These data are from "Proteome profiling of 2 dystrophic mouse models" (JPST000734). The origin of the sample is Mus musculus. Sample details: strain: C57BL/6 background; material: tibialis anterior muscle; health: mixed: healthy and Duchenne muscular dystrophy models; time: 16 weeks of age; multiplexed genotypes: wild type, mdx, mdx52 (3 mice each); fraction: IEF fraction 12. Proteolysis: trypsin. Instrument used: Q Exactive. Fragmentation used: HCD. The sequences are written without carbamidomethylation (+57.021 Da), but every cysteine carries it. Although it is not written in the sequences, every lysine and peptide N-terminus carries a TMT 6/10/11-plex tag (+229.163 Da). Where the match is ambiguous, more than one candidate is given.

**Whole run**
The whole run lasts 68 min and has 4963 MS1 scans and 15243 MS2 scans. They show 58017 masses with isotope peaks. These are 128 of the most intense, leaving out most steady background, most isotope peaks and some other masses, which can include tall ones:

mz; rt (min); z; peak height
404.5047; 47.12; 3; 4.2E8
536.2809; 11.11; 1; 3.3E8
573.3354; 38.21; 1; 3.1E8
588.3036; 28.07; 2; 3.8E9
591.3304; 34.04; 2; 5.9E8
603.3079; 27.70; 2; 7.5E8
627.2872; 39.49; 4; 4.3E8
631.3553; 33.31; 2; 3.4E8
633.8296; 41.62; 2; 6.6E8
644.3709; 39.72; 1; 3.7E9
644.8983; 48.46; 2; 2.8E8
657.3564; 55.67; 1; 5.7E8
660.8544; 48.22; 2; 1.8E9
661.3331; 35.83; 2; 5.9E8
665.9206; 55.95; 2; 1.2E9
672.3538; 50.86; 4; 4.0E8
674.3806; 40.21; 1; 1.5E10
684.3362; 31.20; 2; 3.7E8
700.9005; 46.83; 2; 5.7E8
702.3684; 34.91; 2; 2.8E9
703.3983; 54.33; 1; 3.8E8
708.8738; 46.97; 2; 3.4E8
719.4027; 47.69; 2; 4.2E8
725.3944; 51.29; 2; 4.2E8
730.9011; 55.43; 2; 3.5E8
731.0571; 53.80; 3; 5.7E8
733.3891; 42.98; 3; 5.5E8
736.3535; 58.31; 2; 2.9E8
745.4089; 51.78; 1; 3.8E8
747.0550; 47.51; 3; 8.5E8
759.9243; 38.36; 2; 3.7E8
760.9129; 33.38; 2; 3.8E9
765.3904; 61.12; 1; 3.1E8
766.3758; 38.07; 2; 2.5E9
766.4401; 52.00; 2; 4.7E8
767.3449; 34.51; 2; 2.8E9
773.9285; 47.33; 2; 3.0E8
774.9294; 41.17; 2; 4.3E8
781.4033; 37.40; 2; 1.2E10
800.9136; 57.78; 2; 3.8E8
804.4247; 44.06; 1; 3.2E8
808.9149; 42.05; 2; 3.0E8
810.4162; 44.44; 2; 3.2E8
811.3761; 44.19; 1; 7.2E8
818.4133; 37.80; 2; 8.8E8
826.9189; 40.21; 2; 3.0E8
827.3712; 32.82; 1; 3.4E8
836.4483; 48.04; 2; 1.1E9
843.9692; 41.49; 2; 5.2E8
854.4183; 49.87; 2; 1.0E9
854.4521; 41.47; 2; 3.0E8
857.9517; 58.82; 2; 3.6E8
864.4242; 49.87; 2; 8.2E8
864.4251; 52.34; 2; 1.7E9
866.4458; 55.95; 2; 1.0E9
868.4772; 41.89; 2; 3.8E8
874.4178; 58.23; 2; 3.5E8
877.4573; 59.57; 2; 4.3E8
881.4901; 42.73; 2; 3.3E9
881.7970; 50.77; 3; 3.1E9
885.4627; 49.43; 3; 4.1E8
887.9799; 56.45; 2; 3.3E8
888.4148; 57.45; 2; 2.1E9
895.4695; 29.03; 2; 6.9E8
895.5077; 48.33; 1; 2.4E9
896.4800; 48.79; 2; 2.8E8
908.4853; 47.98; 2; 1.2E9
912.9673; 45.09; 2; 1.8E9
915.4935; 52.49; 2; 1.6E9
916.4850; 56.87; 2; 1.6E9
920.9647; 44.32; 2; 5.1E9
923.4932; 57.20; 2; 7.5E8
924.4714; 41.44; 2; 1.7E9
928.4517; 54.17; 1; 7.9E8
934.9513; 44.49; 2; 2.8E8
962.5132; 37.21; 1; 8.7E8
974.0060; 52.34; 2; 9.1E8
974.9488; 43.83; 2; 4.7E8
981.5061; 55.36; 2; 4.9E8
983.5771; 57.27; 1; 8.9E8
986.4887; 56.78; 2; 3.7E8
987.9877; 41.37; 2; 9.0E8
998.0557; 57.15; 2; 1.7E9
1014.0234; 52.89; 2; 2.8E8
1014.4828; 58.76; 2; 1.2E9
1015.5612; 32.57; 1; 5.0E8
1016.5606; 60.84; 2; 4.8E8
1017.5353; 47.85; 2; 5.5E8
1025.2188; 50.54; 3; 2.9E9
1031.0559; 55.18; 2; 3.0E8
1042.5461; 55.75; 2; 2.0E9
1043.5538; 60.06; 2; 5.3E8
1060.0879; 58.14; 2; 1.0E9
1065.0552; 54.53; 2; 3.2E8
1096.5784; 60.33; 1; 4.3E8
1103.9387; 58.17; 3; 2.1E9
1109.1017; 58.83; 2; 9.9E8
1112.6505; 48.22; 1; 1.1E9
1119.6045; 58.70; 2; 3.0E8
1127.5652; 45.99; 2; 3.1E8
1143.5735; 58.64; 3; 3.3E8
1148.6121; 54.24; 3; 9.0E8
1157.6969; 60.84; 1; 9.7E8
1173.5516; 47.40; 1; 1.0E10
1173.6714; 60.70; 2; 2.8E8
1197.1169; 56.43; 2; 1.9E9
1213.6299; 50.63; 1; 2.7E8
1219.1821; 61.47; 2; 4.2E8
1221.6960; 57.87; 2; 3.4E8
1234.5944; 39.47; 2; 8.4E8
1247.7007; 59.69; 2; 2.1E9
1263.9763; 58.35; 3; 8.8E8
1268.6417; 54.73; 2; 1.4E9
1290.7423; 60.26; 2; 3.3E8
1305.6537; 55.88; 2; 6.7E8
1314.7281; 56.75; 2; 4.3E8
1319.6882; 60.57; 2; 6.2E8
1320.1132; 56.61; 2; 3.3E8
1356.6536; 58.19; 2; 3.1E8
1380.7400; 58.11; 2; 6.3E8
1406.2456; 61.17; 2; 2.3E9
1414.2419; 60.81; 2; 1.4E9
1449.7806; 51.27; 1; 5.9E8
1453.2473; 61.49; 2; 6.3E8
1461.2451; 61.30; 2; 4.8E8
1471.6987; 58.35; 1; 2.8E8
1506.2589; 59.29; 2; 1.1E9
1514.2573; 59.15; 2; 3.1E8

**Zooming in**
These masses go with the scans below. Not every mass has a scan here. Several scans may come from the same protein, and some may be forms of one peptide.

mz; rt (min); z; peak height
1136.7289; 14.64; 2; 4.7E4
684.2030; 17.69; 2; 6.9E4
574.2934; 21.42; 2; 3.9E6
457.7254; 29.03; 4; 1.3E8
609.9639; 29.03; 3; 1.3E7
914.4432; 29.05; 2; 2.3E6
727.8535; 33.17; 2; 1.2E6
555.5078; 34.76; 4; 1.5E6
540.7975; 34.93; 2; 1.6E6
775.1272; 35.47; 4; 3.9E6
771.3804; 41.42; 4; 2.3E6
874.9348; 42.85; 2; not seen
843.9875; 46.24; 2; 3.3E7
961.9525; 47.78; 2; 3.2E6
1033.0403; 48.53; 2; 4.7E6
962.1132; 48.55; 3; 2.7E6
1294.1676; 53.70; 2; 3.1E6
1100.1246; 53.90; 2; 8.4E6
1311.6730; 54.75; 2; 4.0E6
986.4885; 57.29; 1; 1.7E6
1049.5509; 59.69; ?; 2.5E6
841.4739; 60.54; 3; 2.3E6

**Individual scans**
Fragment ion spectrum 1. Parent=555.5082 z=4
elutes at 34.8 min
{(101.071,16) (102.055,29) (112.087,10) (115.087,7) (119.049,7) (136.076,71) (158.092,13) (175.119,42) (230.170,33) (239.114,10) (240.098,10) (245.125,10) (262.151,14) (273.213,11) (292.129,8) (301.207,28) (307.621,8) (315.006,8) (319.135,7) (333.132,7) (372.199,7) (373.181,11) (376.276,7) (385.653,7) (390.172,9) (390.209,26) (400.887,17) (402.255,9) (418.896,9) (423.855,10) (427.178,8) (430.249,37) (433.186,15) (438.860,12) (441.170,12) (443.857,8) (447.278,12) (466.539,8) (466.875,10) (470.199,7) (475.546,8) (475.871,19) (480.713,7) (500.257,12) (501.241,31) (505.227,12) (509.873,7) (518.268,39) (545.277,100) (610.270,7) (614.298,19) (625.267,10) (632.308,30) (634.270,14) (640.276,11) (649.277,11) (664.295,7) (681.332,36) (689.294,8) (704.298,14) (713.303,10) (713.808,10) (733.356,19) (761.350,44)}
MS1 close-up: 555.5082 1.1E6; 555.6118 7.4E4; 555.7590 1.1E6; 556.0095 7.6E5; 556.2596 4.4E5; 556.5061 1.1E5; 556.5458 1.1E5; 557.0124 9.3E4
Putative IDs: {"AEDSEIQQEQIYQQSR + a calcium ion in place of two protons (+37.947 Da) (site open)": 0.90}
Assigned peaks:
- 175.119: y1
- 262.151: y2
- 390.209: y3
- 518.268: y4
- 681.332: y5
- 301.207: b1
- 430.249: b2
- 545.277: b3
- 632.308: b4
- 761.350: b5
- 158.092: y1-17
- 245.125: y2-17
- 372.199: y3-18
- 373.181: y3-17
- 500.257: y4-18
- 501.241: y4-17
- 614.298: b4-18
- 273.213: a1
- 402.255: a2
- 733.356: a5
- 292.129: YQ internal
- 101.071: imm. Q
- 102.055: imm. E
- 112.087: imm. R-17
- 136.076: imm. Y
- 230.170: whole tag

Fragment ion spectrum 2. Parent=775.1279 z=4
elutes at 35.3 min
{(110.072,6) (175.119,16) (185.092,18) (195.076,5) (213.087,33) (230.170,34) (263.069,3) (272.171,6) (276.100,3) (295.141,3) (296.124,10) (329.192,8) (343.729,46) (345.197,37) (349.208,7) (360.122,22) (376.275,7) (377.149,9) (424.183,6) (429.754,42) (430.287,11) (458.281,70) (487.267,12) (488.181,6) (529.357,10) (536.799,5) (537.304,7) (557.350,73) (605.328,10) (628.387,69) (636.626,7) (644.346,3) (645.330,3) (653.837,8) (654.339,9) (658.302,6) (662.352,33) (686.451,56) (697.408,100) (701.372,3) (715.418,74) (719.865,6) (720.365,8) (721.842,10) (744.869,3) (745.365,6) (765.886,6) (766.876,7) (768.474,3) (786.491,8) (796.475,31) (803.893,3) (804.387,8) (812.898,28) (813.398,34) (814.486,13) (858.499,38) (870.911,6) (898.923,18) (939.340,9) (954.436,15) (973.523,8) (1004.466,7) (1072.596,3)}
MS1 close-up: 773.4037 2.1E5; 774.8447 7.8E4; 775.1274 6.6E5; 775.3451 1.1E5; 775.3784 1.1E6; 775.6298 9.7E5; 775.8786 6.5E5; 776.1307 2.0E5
Putative IDs: {"DLVASVPDM(+15.99)QGDGEDNHVDGDKGPR": 0.99}
Assigned peaks:
- 175.119: y1
- 272.171: y2
- 329.192: y3
- 686.451: y4
- 343.729: y4^2
- 858.499: y6
- 429.754: y6^2
- 973.523: y7
- 487.267: y7^2
- 1072.596: y8
- 536.799: y8^2
- 605.328: y9^2
- 662.352: y10^2
- 719.865: y11^2
- 812.898: y13^2
- 898.923: y15^2
- 345.197: b1
- 458.281: b2
- 557.350: b3
- 628.387: b4
- 715.418: b5
- 814.486: b6
- 653.837: y10-17^2
- 803.893: y13-18^2
- 804.387: y13-17^2
- 954.436: y16-17^2
- 697.408: b5-18
- 796.475: b6-18
- 430.287: a2
- 529.357: a3
- 786.491: a6
- 185.092: PD-28 internal
- 213.087: PD internal
- 263.069: DM(+15.99) internal
- 276.100: M(+15.99)Q internal
- 360.122: PDM(+15.99) internal
- 488.181: PDM(+15.99)Q internal
- 110.072: imm. H
- 230.170: whole tag
- 654.339: y10-17^2 M+1
- 720.365: y11^2 M+1
- 813.398: y13^2 M+1

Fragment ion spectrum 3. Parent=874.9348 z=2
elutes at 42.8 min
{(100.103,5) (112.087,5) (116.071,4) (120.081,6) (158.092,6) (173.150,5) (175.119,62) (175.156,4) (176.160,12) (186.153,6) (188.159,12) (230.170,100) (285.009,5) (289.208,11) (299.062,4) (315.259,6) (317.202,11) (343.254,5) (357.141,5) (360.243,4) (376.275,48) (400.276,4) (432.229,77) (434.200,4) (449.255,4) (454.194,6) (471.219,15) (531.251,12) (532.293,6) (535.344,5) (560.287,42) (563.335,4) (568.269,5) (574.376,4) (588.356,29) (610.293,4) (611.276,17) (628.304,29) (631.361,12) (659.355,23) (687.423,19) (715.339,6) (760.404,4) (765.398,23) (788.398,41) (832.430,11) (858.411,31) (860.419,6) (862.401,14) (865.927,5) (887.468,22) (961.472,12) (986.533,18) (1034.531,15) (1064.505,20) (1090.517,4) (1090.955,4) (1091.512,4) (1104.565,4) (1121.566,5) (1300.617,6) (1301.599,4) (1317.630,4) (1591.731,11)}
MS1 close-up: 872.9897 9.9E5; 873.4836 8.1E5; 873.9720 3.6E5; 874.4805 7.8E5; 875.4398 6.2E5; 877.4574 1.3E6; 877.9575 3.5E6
Putative IDs: {"SDQVEVFSPPGSDR": 0.99}
Assigned peaks:
- 175.119: y1
- 434.200: y4
- 531.251: y5
- 628.304: y6
- 715.339: y7
- 862.401: y8
- 961.472: y9
- 1090.517: y10
- 1317.630: y12
- 317.202: b1
- 432.229: b2
- 560.287: b3
- 659.355: b4
- 788.398: b5
- 887.468: b6
- 1034.531: b7
- 1121.566: b8
- 158.092: y1-17
- 610.293: y6-18
- 611.276: y6-17
- 1300.617: y12-17
- 289.208: a1
- 532.293: a3
- 631.361: a4
- 760.404: a5
- 865.927: p-18^2
- 357.141: PGSD internal
- 454.194: PPGSD internal
- 112.087: imm. R-17
- 120.081: imm. F
- 230.170: whole tag
- 1091.512: y10 M+1

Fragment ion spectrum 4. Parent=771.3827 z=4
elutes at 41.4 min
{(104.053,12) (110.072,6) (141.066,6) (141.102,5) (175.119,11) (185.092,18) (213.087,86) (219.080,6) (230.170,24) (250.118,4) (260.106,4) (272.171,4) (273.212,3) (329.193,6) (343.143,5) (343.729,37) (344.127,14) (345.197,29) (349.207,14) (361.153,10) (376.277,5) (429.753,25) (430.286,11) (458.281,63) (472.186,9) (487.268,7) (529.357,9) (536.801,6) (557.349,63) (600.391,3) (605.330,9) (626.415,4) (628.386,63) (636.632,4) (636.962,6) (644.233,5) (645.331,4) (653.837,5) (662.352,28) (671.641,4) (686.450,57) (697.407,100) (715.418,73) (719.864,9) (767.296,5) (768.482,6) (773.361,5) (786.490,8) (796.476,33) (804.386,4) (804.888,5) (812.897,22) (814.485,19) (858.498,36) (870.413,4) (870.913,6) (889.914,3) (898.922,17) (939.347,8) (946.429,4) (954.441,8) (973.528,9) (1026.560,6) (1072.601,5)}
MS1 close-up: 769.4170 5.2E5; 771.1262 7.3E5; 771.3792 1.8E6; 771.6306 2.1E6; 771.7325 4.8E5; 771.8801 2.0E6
Putative IDs: {"DLVASVPDMQGDGEDNHVDGDKGPR selected as M+1": 0.99}
Assigned peaks:
- 175.119: y1
- 272.171: y2
- 329.193: y3
- 686.450: y4
- 343.729: y4^2
- 858.498: y6
- 429.753: y6^2
- 973.528: y7
- 487.268: y7^2
- 1072.601: y8
- 536.801: y8^2
- 605.330: y9^2
- 662.352: y10^2
- 719.864: y11^2
- 812.897: y13^2
- 870.413: y14^2
- 898.922: y15^2
- 345.197: b1
- 458.281: b2
- 557.349: b3
- 628.386: b4
- 715.418: b5
- 814.485: b6
- 1026.560: b8
- 653.837: y10-17^2
- 804.386: y13-17^2
- 889.914: y15-18^2
- 954.441: y16-17^2
- 697.407: b5-18
- 796.476: b6-18
- 430.286: a2
- 529.357: a3
- 600.391: a4
- 786.490: a6
- 185.092: PD-28 internal
- 213.087: PD internal
- 260.106: MQ internal
- 344.127: PDM internal
- 472.186: PDMQ internal
- 644.233: PDMQGD internal
- 104.053: imm. M
- 110.072: imm. H
- 230.170: whole tag
- 804.888: y13-17^2 M+1
- 870.913: y14^2 M+1

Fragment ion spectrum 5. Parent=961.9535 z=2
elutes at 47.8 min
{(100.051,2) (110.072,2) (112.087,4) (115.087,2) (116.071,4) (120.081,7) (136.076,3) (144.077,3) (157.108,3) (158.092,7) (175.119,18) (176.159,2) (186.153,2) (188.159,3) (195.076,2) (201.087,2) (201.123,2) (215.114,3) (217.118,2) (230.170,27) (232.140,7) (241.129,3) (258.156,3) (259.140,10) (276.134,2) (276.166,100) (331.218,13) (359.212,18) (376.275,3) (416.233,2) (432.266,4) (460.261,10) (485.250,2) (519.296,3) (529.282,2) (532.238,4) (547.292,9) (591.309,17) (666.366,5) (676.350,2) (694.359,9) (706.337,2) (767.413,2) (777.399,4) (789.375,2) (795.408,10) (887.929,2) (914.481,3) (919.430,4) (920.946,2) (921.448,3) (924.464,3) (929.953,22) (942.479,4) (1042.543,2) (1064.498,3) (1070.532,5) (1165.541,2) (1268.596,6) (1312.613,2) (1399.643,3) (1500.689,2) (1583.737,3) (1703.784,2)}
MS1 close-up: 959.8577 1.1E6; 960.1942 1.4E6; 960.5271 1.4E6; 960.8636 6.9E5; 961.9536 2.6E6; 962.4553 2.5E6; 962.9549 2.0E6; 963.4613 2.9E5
Putative IDs: {"ETSFTFQM(+15.99)DLSDTR": 0.99}
Assigned peaks:
- 175.119: y1
- 276.166: y2
- 591.309: y5
- 706.337: y6
- 359.212: b1
- 460.261: b2
- 547.292: b3
- 694.359: b4
- 795.408: b5
- 942.479: b6
- 1070.532: b7
- 157.108: y1-18
- 158.092: y1-17
- 258.156: y2-18
- 259.140: y2-17
- 789.375: y7-64
- 1064.498: y9-64
- 1165.541: y10-64
- 1312.613: y11-64
- 1399.643: y12-64
- 1500.689: y13-64
- 529.282: b3-18
- 676.350: b4-18
- 777.399: b5-18
- 924.464: b6-18
- 1268.596: b9-64
- 1583.737: b12-64
- 331.218: a1
- 432.266: a2
- 519.296: a3
- 666.366: a4
- 767.413: a5
- 914.481: a6
- 1042.543: a7
- 929.953: p-64^2
- 201.123: LS internal
- 276.134: FQ internal
- 112.087: imm. R-17
- 120.081: imm. F
- 230.170: whole tag

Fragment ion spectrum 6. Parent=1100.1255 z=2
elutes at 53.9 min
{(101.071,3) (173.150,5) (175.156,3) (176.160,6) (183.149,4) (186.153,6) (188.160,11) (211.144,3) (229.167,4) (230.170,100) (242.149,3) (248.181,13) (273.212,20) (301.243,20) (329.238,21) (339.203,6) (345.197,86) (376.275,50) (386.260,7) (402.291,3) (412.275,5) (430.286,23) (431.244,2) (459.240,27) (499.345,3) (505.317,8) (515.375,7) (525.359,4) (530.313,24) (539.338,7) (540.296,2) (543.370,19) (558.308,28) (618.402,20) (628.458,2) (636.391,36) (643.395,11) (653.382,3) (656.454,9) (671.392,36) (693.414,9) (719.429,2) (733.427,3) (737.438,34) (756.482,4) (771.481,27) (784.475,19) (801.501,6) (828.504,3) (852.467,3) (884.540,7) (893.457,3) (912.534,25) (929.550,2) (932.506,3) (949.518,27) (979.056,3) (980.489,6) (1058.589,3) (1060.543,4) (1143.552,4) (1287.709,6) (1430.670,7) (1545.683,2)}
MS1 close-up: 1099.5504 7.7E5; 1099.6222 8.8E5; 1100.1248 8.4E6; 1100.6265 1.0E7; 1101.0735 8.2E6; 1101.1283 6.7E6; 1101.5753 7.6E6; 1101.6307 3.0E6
Putative IDs: {"N(+0.98)NVILQPLQPDTPYK": 0.98}
Assigned peaks:
- 376.275: y1
- 539.338: y2
- 636.391: y3
- 737.438: y4
- 852.467: y5
- 949.518: y6
- 1287.709: y9
- 345.197: b1
- 459.240: b2
- 558.308: b3
- 671.392: b4
- 784.475: b5
- 912.534: b6
- 719.429: y4-18
- 1060.543: y7-17
- 540.296: b3-18
- 653.382: b4-18
- 431.244: a2
- 530.313: a3
- 643.395: a4
- 756.482: a5
- 884.540: a6
- 183.149: PL-28 internal
- 211.144: PL internal
- 242.149: LQ internal
- 339.203: LQP internal
- 101.071: imm. Q
- 230.170: whole tag

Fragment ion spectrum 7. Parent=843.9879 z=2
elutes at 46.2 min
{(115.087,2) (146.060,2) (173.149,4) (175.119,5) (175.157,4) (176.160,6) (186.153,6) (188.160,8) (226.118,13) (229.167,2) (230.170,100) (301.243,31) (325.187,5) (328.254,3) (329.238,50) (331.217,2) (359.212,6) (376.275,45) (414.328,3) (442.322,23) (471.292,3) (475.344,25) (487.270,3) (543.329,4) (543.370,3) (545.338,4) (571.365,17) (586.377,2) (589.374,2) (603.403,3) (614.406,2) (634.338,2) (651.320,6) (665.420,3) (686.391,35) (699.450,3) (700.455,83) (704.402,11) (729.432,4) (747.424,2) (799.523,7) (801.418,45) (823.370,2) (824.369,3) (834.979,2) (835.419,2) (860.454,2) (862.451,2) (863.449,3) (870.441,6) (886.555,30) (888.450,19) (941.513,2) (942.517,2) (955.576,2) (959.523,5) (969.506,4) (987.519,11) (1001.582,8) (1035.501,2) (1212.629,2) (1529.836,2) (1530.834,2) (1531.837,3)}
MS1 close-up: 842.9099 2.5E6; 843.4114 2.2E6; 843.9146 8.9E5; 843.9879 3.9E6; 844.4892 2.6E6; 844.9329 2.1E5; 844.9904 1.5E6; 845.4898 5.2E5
Putative IDs: {"VLEDN(+0.98)SVPQVK": 0.99}
Assigned peaks:
- 376.275: y1
- 475.344: y2
- 603.403: y3
- 700.455: y4
- 799.523: y5
- 886.555: y6
- 1001.582: y7
- 329.238: b1
- 442.322: b2
- 571.365: b3
- 686.391: b4
- 801.418: b5
- 888.450: b6
- 987.519: b7
- 1212.629: b9
- 586.377: y3-17
- 870.441: b6-18
- 969.506: b7-18
- 301.243: a1
- 414.328: a2
- 543.370: a3
- 860.454: a6
- 959.523: a7
- 834.979: p-18^2
- 226.118: PQ internal
- 325.187: VPQ internal
- 230.170: whole tag

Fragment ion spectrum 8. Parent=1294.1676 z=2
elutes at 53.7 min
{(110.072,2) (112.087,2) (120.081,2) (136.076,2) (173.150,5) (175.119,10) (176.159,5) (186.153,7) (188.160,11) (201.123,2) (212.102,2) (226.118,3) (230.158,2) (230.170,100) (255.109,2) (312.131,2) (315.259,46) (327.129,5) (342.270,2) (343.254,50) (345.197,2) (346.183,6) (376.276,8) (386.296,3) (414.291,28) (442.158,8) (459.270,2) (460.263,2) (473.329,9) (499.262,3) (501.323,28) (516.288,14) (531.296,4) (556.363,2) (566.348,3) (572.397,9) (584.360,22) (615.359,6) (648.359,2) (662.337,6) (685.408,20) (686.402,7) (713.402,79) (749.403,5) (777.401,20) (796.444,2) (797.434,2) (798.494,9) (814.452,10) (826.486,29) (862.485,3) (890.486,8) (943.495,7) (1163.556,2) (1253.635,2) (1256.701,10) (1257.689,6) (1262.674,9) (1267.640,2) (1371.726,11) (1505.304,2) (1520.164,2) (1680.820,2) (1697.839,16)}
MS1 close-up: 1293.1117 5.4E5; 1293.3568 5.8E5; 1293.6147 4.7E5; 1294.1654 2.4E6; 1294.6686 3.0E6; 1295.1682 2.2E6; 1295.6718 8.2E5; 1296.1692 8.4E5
Putative IDs: {"IASM(+15.99)EIPNDDITVEQAVGLGNR": 0.99}
Assigned peaks:
- 175.119: y1
- 346.183: y3
- 459.270: y4
- 516.288: y5
- 615.359: y6
- 814.452: y8
- 943.495: y9
- 1256.701: y12
- 1371.726: y13
- 1697.839: y16
- 343.254: b1
- 414.291: b2
- 501.323: b3
- 648.359: b4
- 777.401: b5
- 890.486: b6
- 499.262: y5-17
- 1680.820: y16-17
- 584.360: b4-64
- 713.402: b5-64
- 826.486: b6-64
- 1267.640: b10-64
- 315.259: a1
- 386.296: a2
- 473.329: a3
- 749.403: a5
- 862.485: a6
- 201.123: TV internal
- 212.102: PN internal
- 327.129: PND internal
- 442.158: PNDD internal
- 112.087: imm. R-17
- 230.170: whole tag

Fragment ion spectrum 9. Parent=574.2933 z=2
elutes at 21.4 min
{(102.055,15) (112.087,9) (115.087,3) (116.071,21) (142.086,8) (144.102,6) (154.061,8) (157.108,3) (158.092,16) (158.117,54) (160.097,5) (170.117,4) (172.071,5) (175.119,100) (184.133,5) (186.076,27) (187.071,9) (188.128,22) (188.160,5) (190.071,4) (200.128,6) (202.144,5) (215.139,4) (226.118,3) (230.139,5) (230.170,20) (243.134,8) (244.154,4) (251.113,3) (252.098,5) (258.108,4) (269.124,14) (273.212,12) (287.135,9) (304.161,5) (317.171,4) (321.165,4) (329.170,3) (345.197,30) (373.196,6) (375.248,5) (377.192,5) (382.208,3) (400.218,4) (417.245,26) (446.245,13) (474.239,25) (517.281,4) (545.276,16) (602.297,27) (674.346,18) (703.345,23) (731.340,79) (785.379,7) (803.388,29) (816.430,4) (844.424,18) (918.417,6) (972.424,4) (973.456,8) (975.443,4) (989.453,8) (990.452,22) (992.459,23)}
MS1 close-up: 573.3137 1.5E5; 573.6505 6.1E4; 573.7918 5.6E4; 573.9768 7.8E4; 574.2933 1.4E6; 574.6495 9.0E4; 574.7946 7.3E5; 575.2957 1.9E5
Putative IDs: {"DEAGEIER": 0.99}
Assigned peaks:
- 175.119: y1
- 304.161: y2
- 417.245: y3
- 674.346: y6
- 803.388: y7
- 345.197: b1
- 474.239: b2
- 545.276: b3
- 602.297: b4
- 731.340: b5
- 844.424: b6
- 157.108: y1-18
- 158.092: y1-17
- 287.135: y2-17
- 400.218: y3-17
- 785.379: y7-18
- 446.245: a2
- 517.281: a3
- 703.345: a5
- 816.430: a6
- 187.071: GE internal
- 215.139: EI-28 internal
- 243.134: EI internal
- 258.108: EAG internal
- 102.055: imm. E
- 112.087: imm. R-17
- 230.170: whole tag

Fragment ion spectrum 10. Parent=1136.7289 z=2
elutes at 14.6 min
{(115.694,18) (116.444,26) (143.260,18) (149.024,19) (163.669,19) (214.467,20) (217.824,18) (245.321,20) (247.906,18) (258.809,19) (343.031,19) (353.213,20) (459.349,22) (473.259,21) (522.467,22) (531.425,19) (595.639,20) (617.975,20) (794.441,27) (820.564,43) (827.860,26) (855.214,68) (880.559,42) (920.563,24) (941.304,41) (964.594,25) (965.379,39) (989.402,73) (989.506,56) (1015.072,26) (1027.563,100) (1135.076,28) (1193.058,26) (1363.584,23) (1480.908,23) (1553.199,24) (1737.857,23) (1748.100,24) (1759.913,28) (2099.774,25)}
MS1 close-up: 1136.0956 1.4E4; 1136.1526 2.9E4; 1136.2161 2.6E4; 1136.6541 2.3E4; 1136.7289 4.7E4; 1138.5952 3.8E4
Putative IDs: not identified

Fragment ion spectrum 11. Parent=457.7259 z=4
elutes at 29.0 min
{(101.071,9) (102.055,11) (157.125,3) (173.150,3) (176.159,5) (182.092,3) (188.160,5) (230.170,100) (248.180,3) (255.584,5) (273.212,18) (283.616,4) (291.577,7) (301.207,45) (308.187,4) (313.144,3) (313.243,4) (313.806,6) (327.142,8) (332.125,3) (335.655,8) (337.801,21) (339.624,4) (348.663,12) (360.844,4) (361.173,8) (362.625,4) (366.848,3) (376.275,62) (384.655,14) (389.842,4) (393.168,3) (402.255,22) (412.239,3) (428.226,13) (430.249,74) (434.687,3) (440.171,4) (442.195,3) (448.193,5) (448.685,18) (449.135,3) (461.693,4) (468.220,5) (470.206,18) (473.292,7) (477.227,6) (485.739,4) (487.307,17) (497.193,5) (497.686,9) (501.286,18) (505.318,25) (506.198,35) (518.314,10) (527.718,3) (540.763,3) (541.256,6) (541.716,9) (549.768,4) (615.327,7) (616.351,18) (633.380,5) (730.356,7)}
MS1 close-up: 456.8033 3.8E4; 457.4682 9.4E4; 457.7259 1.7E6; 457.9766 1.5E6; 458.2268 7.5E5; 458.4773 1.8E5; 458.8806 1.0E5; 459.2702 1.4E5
Putative IDs: {"AEANDQDAIQEK, carrying a calcium ion in place of two protons (+37.947 Da) at an undetermined site": 0.90}
Assigned peaks:
- 376.275: y1
- 505.318: y2
- 633.380: y3
- 485.739: y6^2
- 549.768: y7^2
- 301.207: b1
- 430.249: b2
- 501.286: b3
- 615.327: b4
- 730.356: b5
- 487.307: y2-18
- 616.351: y3-17
- 308.187: y3-18^2
- 477.227: y6-17^2
- 540.763: y7-18^2
- 541.256: y7-17^2
- 412.239: b2-18
- 273.212: a1
- 402.255: a2
- 473.292: a3
- 101.071: imm. Q
- 102.055: imm. E
- 230.170: whole tag

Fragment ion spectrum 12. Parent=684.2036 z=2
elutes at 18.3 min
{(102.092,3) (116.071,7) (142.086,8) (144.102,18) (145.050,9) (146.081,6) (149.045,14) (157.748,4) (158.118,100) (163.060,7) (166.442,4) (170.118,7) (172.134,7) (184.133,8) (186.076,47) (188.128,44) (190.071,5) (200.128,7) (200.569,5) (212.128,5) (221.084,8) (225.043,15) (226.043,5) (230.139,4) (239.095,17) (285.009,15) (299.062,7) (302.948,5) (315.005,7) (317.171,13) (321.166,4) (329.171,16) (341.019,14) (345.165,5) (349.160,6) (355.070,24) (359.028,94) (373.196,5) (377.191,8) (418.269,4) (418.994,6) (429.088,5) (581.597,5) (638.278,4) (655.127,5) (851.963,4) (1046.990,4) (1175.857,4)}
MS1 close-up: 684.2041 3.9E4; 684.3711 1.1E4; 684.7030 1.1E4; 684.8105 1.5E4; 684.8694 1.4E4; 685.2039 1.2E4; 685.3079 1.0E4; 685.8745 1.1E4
Putative IDs: unassigned

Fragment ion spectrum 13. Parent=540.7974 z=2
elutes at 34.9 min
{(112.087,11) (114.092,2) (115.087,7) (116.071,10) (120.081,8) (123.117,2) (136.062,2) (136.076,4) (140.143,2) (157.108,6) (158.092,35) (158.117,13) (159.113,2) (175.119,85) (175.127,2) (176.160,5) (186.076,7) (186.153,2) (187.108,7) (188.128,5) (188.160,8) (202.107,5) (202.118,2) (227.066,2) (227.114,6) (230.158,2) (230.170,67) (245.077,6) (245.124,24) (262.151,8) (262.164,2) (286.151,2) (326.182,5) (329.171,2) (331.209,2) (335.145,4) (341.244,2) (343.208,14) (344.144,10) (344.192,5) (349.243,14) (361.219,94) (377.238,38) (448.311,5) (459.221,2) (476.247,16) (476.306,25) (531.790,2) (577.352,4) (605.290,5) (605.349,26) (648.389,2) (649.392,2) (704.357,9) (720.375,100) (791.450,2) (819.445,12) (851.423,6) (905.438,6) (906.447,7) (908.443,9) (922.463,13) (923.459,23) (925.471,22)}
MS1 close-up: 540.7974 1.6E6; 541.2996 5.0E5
Putative IDs: {"FVEDVSR": 0.99}
Assigned peaks:
- 175.119: y1
- 262.151: y2
- 361.219: y3
- 476.247: y4
- 605.290: y5
- 704.357: y6
- 377.238: b1
- 476.306: b2
- 605.349: b3
- 720.375: b4
- 819.445: b5
- 157.108: y1-18
- 158.092: y1-17
- 245.124: y2-17
- 343.208: y3-18
- 344.192: y3-17
- 459.221: y4-17
- 349.243: a1
- 448.311: a2
- 577.352: a3
- 791.450: a5
- 531.790: p-18^2
- 159.113: VS-28 internal
- 187.108: VS internal
- 227.066: ED-18 internal
- 245.077: ED internal
- 344.144: VED internal
- 112.087: imm. R-17
- 120.081: imm. F
- 230.170: whole tag

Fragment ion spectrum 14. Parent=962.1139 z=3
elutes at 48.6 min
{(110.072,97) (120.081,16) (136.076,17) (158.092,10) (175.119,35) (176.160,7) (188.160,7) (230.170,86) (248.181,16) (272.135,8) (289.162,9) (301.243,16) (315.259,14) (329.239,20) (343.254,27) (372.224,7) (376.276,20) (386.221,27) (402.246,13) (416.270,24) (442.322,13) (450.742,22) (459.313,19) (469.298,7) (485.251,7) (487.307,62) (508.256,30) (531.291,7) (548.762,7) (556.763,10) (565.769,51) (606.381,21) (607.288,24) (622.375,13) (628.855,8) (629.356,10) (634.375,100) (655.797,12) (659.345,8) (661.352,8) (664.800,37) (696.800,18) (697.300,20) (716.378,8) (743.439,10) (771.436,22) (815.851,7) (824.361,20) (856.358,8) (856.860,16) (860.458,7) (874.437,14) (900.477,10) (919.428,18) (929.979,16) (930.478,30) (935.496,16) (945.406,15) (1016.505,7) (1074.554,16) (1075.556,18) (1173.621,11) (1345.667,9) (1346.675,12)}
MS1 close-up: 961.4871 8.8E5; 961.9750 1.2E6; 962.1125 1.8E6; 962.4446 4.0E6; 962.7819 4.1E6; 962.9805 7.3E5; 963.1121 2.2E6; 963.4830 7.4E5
Putative IDs: {"VSAFHEDDM(+15.99)DFGDVISSQQEINR": 0.99}
Assigned peaks:
- 175.119: y1
- 289.162: y2
- 402.246: y3
- 531.291: y4
- 659.345: y5
- 874.437: y7
- 1074.554: y9
- 1173.621: y10
- 1345.667: y12
- 329.239: b1
- 416.270: b2
- 487.307: b3
- 634.375: b4
- 771.436: b5
- 386.221: b5^2
- 900.477: b6
- 450.742: b6^2
- 508.256: b7^2
- 565.769: b8^2
- 696.800: b10^2
- 856.358: b13^2
- 158.092: y1-17
- 272.135: y2-17
- 469.298: b3-18
- 556.763: b8-18^2
- 301.243: a1
- 459.313: a3
- 606.381: a4
- 743.439: a5
- 110.072: imm. H
- 120.081: imm. F
- 230.170: whole tag
- 697.300: b10^2 M+1
- 856.860: b13^2 M+1
- 1075.556: y9 M+1
- 1346.675: y12 M+1

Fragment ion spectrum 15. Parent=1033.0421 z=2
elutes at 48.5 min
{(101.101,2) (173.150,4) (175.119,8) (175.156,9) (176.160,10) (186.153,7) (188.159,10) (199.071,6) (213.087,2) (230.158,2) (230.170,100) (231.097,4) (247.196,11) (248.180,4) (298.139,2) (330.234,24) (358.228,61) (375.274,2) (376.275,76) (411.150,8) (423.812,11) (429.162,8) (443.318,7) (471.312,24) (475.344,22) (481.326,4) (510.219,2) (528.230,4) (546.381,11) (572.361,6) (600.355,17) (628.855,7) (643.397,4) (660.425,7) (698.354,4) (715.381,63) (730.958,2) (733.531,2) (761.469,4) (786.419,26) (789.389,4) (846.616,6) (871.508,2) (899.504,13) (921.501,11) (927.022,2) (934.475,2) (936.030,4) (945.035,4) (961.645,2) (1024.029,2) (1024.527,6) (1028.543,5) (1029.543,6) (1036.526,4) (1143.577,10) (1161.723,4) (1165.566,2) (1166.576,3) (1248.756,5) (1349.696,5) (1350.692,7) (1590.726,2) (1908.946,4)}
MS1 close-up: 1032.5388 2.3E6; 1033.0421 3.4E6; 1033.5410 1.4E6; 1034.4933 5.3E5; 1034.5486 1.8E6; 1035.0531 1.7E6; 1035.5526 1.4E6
Putative IDs: {"QLEDAIEDCTNAVK selected as M+1": 0.99}
Assigned peaks:
- 376.275: y1
- 475.344: y2
- 546.381: y3
- 660.425: y4
- 761.469: y5
- 921.501: y6
- 1036.526: y7
- 1165.566: y8
- 1349.696: y10
- 358.228: b1
- 471.312: b2
- 600.355: b3
- 715.381: b4
- 786.419: b5
- 899.504: b6
- 1028.543: b7
- 1143.577: b8
- 643.397: y4-17
- 698.354: b4-17
- 330.234: a1
- 443.318: a2
- 572.361: a3
- 871.508: a6
- 1024.029: p-17^2
- 230.170: whole tag
- 1024.527: p-17^2 M+1
- 1029.543: b7 M+1
- 1166.576: y8 M+1
- 1350.692: y10 M+1

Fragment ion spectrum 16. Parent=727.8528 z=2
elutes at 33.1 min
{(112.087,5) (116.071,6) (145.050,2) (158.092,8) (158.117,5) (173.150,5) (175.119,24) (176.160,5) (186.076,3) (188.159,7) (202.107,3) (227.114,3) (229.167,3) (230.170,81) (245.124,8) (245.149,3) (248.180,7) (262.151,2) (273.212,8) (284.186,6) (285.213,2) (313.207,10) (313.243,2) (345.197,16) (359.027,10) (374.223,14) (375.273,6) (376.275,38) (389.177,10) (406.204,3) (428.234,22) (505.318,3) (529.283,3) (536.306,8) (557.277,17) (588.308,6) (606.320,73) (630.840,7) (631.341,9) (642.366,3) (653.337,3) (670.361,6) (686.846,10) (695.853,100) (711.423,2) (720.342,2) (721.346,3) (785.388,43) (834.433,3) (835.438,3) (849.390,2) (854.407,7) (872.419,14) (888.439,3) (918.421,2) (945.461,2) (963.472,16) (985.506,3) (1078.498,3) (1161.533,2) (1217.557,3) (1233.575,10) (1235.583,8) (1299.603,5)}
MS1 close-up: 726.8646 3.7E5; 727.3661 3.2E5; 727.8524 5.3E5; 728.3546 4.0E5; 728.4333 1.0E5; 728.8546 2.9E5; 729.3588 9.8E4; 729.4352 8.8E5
Putative IDs: {"M(+15.99)DEIDSIGSSR": 0.99}
Assigned peaks:
- 175.119: y1
- 262.151: y2
- 406.204: y4
- 606.320: y6
- 721.346: y7
- 834.433: y8
- 963.472: y9
- 1078.498: y10
- 849.390: b5
- 158.092: y1-17
- 245.124: y2-17
- 389.177: y4-17
- 588.308: y6-18
- 945.461: y9-18
- 428.234: b2-64
- 557.277: b3-64
- 670.361: b4-64
- 785.388: b5-64
- 872.419: b6-64
- 985.506: b7-64
- 695.853: p-64^2
- 112.087: imm. R-17
- 230.170: whole tag

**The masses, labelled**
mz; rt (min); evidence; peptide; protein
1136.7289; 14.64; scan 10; unknown; -
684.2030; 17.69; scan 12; unknown; -
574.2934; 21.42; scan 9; DEAGEIER; Synm
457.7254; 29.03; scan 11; AEANDQDAIQEK with a calcium ion in place of two protons (+37.947 Da) (unlocalised); Myot
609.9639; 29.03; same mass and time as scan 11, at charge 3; AEANDQDAIQEK plus a calcium ion in place of two protons (+37.947 Da), site not determined; Myot
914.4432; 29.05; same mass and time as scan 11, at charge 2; AEANDQDAIQEK with a calcium ion in place of two protons (+37.947 Da); the site is not settled; Myot
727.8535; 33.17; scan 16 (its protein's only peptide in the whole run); M(+15.99)DEIDSIGSSR; Psmc5 (rests on one peptide)
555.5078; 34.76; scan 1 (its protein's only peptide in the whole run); AEDSEIQQEQIYQQSR with a calcium ion in place of two protons (+37.947 Da); the site is not settled; UPF0449 protein C19orf25 homolog (Q9D7E4) (rests on one peptide)
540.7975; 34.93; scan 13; FVEDVSR; Col6a2
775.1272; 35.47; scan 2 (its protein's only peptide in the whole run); DLVASVPDM(+15.99)QGDGEDNHVDGDKGPR; Drap1 (rests on one peptide)
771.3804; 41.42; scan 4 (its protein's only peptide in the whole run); DLVASVPDMQGDGEDNHVDGDKGPR selected as M+1; Drap1 (rests on one peptide)
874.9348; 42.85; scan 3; SDQVEVFSPPGSDR; Col6a2
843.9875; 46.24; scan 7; VLEDN(+0.98)SVPQVK; Pdhb
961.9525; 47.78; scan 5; ETSFTFQM(+15.99)DLSDTR; Synm
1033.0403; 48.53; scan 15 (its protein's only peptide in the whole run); QLEDAIEDCTNAVK selected as M+1; Dnajc7 (rests on one peptide)
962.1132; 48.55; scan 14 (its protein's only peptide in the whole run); VSAFHEDDM(+15.99)DFGDVISSQQEINR; Trip11 (rests on one peptide)
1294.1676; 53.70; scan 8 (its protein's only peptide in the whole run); IASM(+15.99)EIPNDDITVEQAVGLGNR; Lifr (rests on one peptide)
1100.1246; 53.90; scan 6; N(+0.98)NVILQPLQPDTPYK; Col12a1
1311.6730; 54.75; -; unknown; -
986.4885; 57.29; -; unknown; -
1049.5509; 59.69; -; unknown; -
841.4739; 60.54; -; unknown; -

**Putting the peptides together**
- Scans 3 and 13: 2 peptides of Collagen alpha-2(VI) chain (Col6a2, Q02788). These scans cover residues 117-130 and 870-876 of its 1034 residues.
- Scans 5 and 9: 2 peptides of Synemin (Synm, Q70IV5). These scans cover residues 1022-1029 and 1447-1460 of its 1561 residues.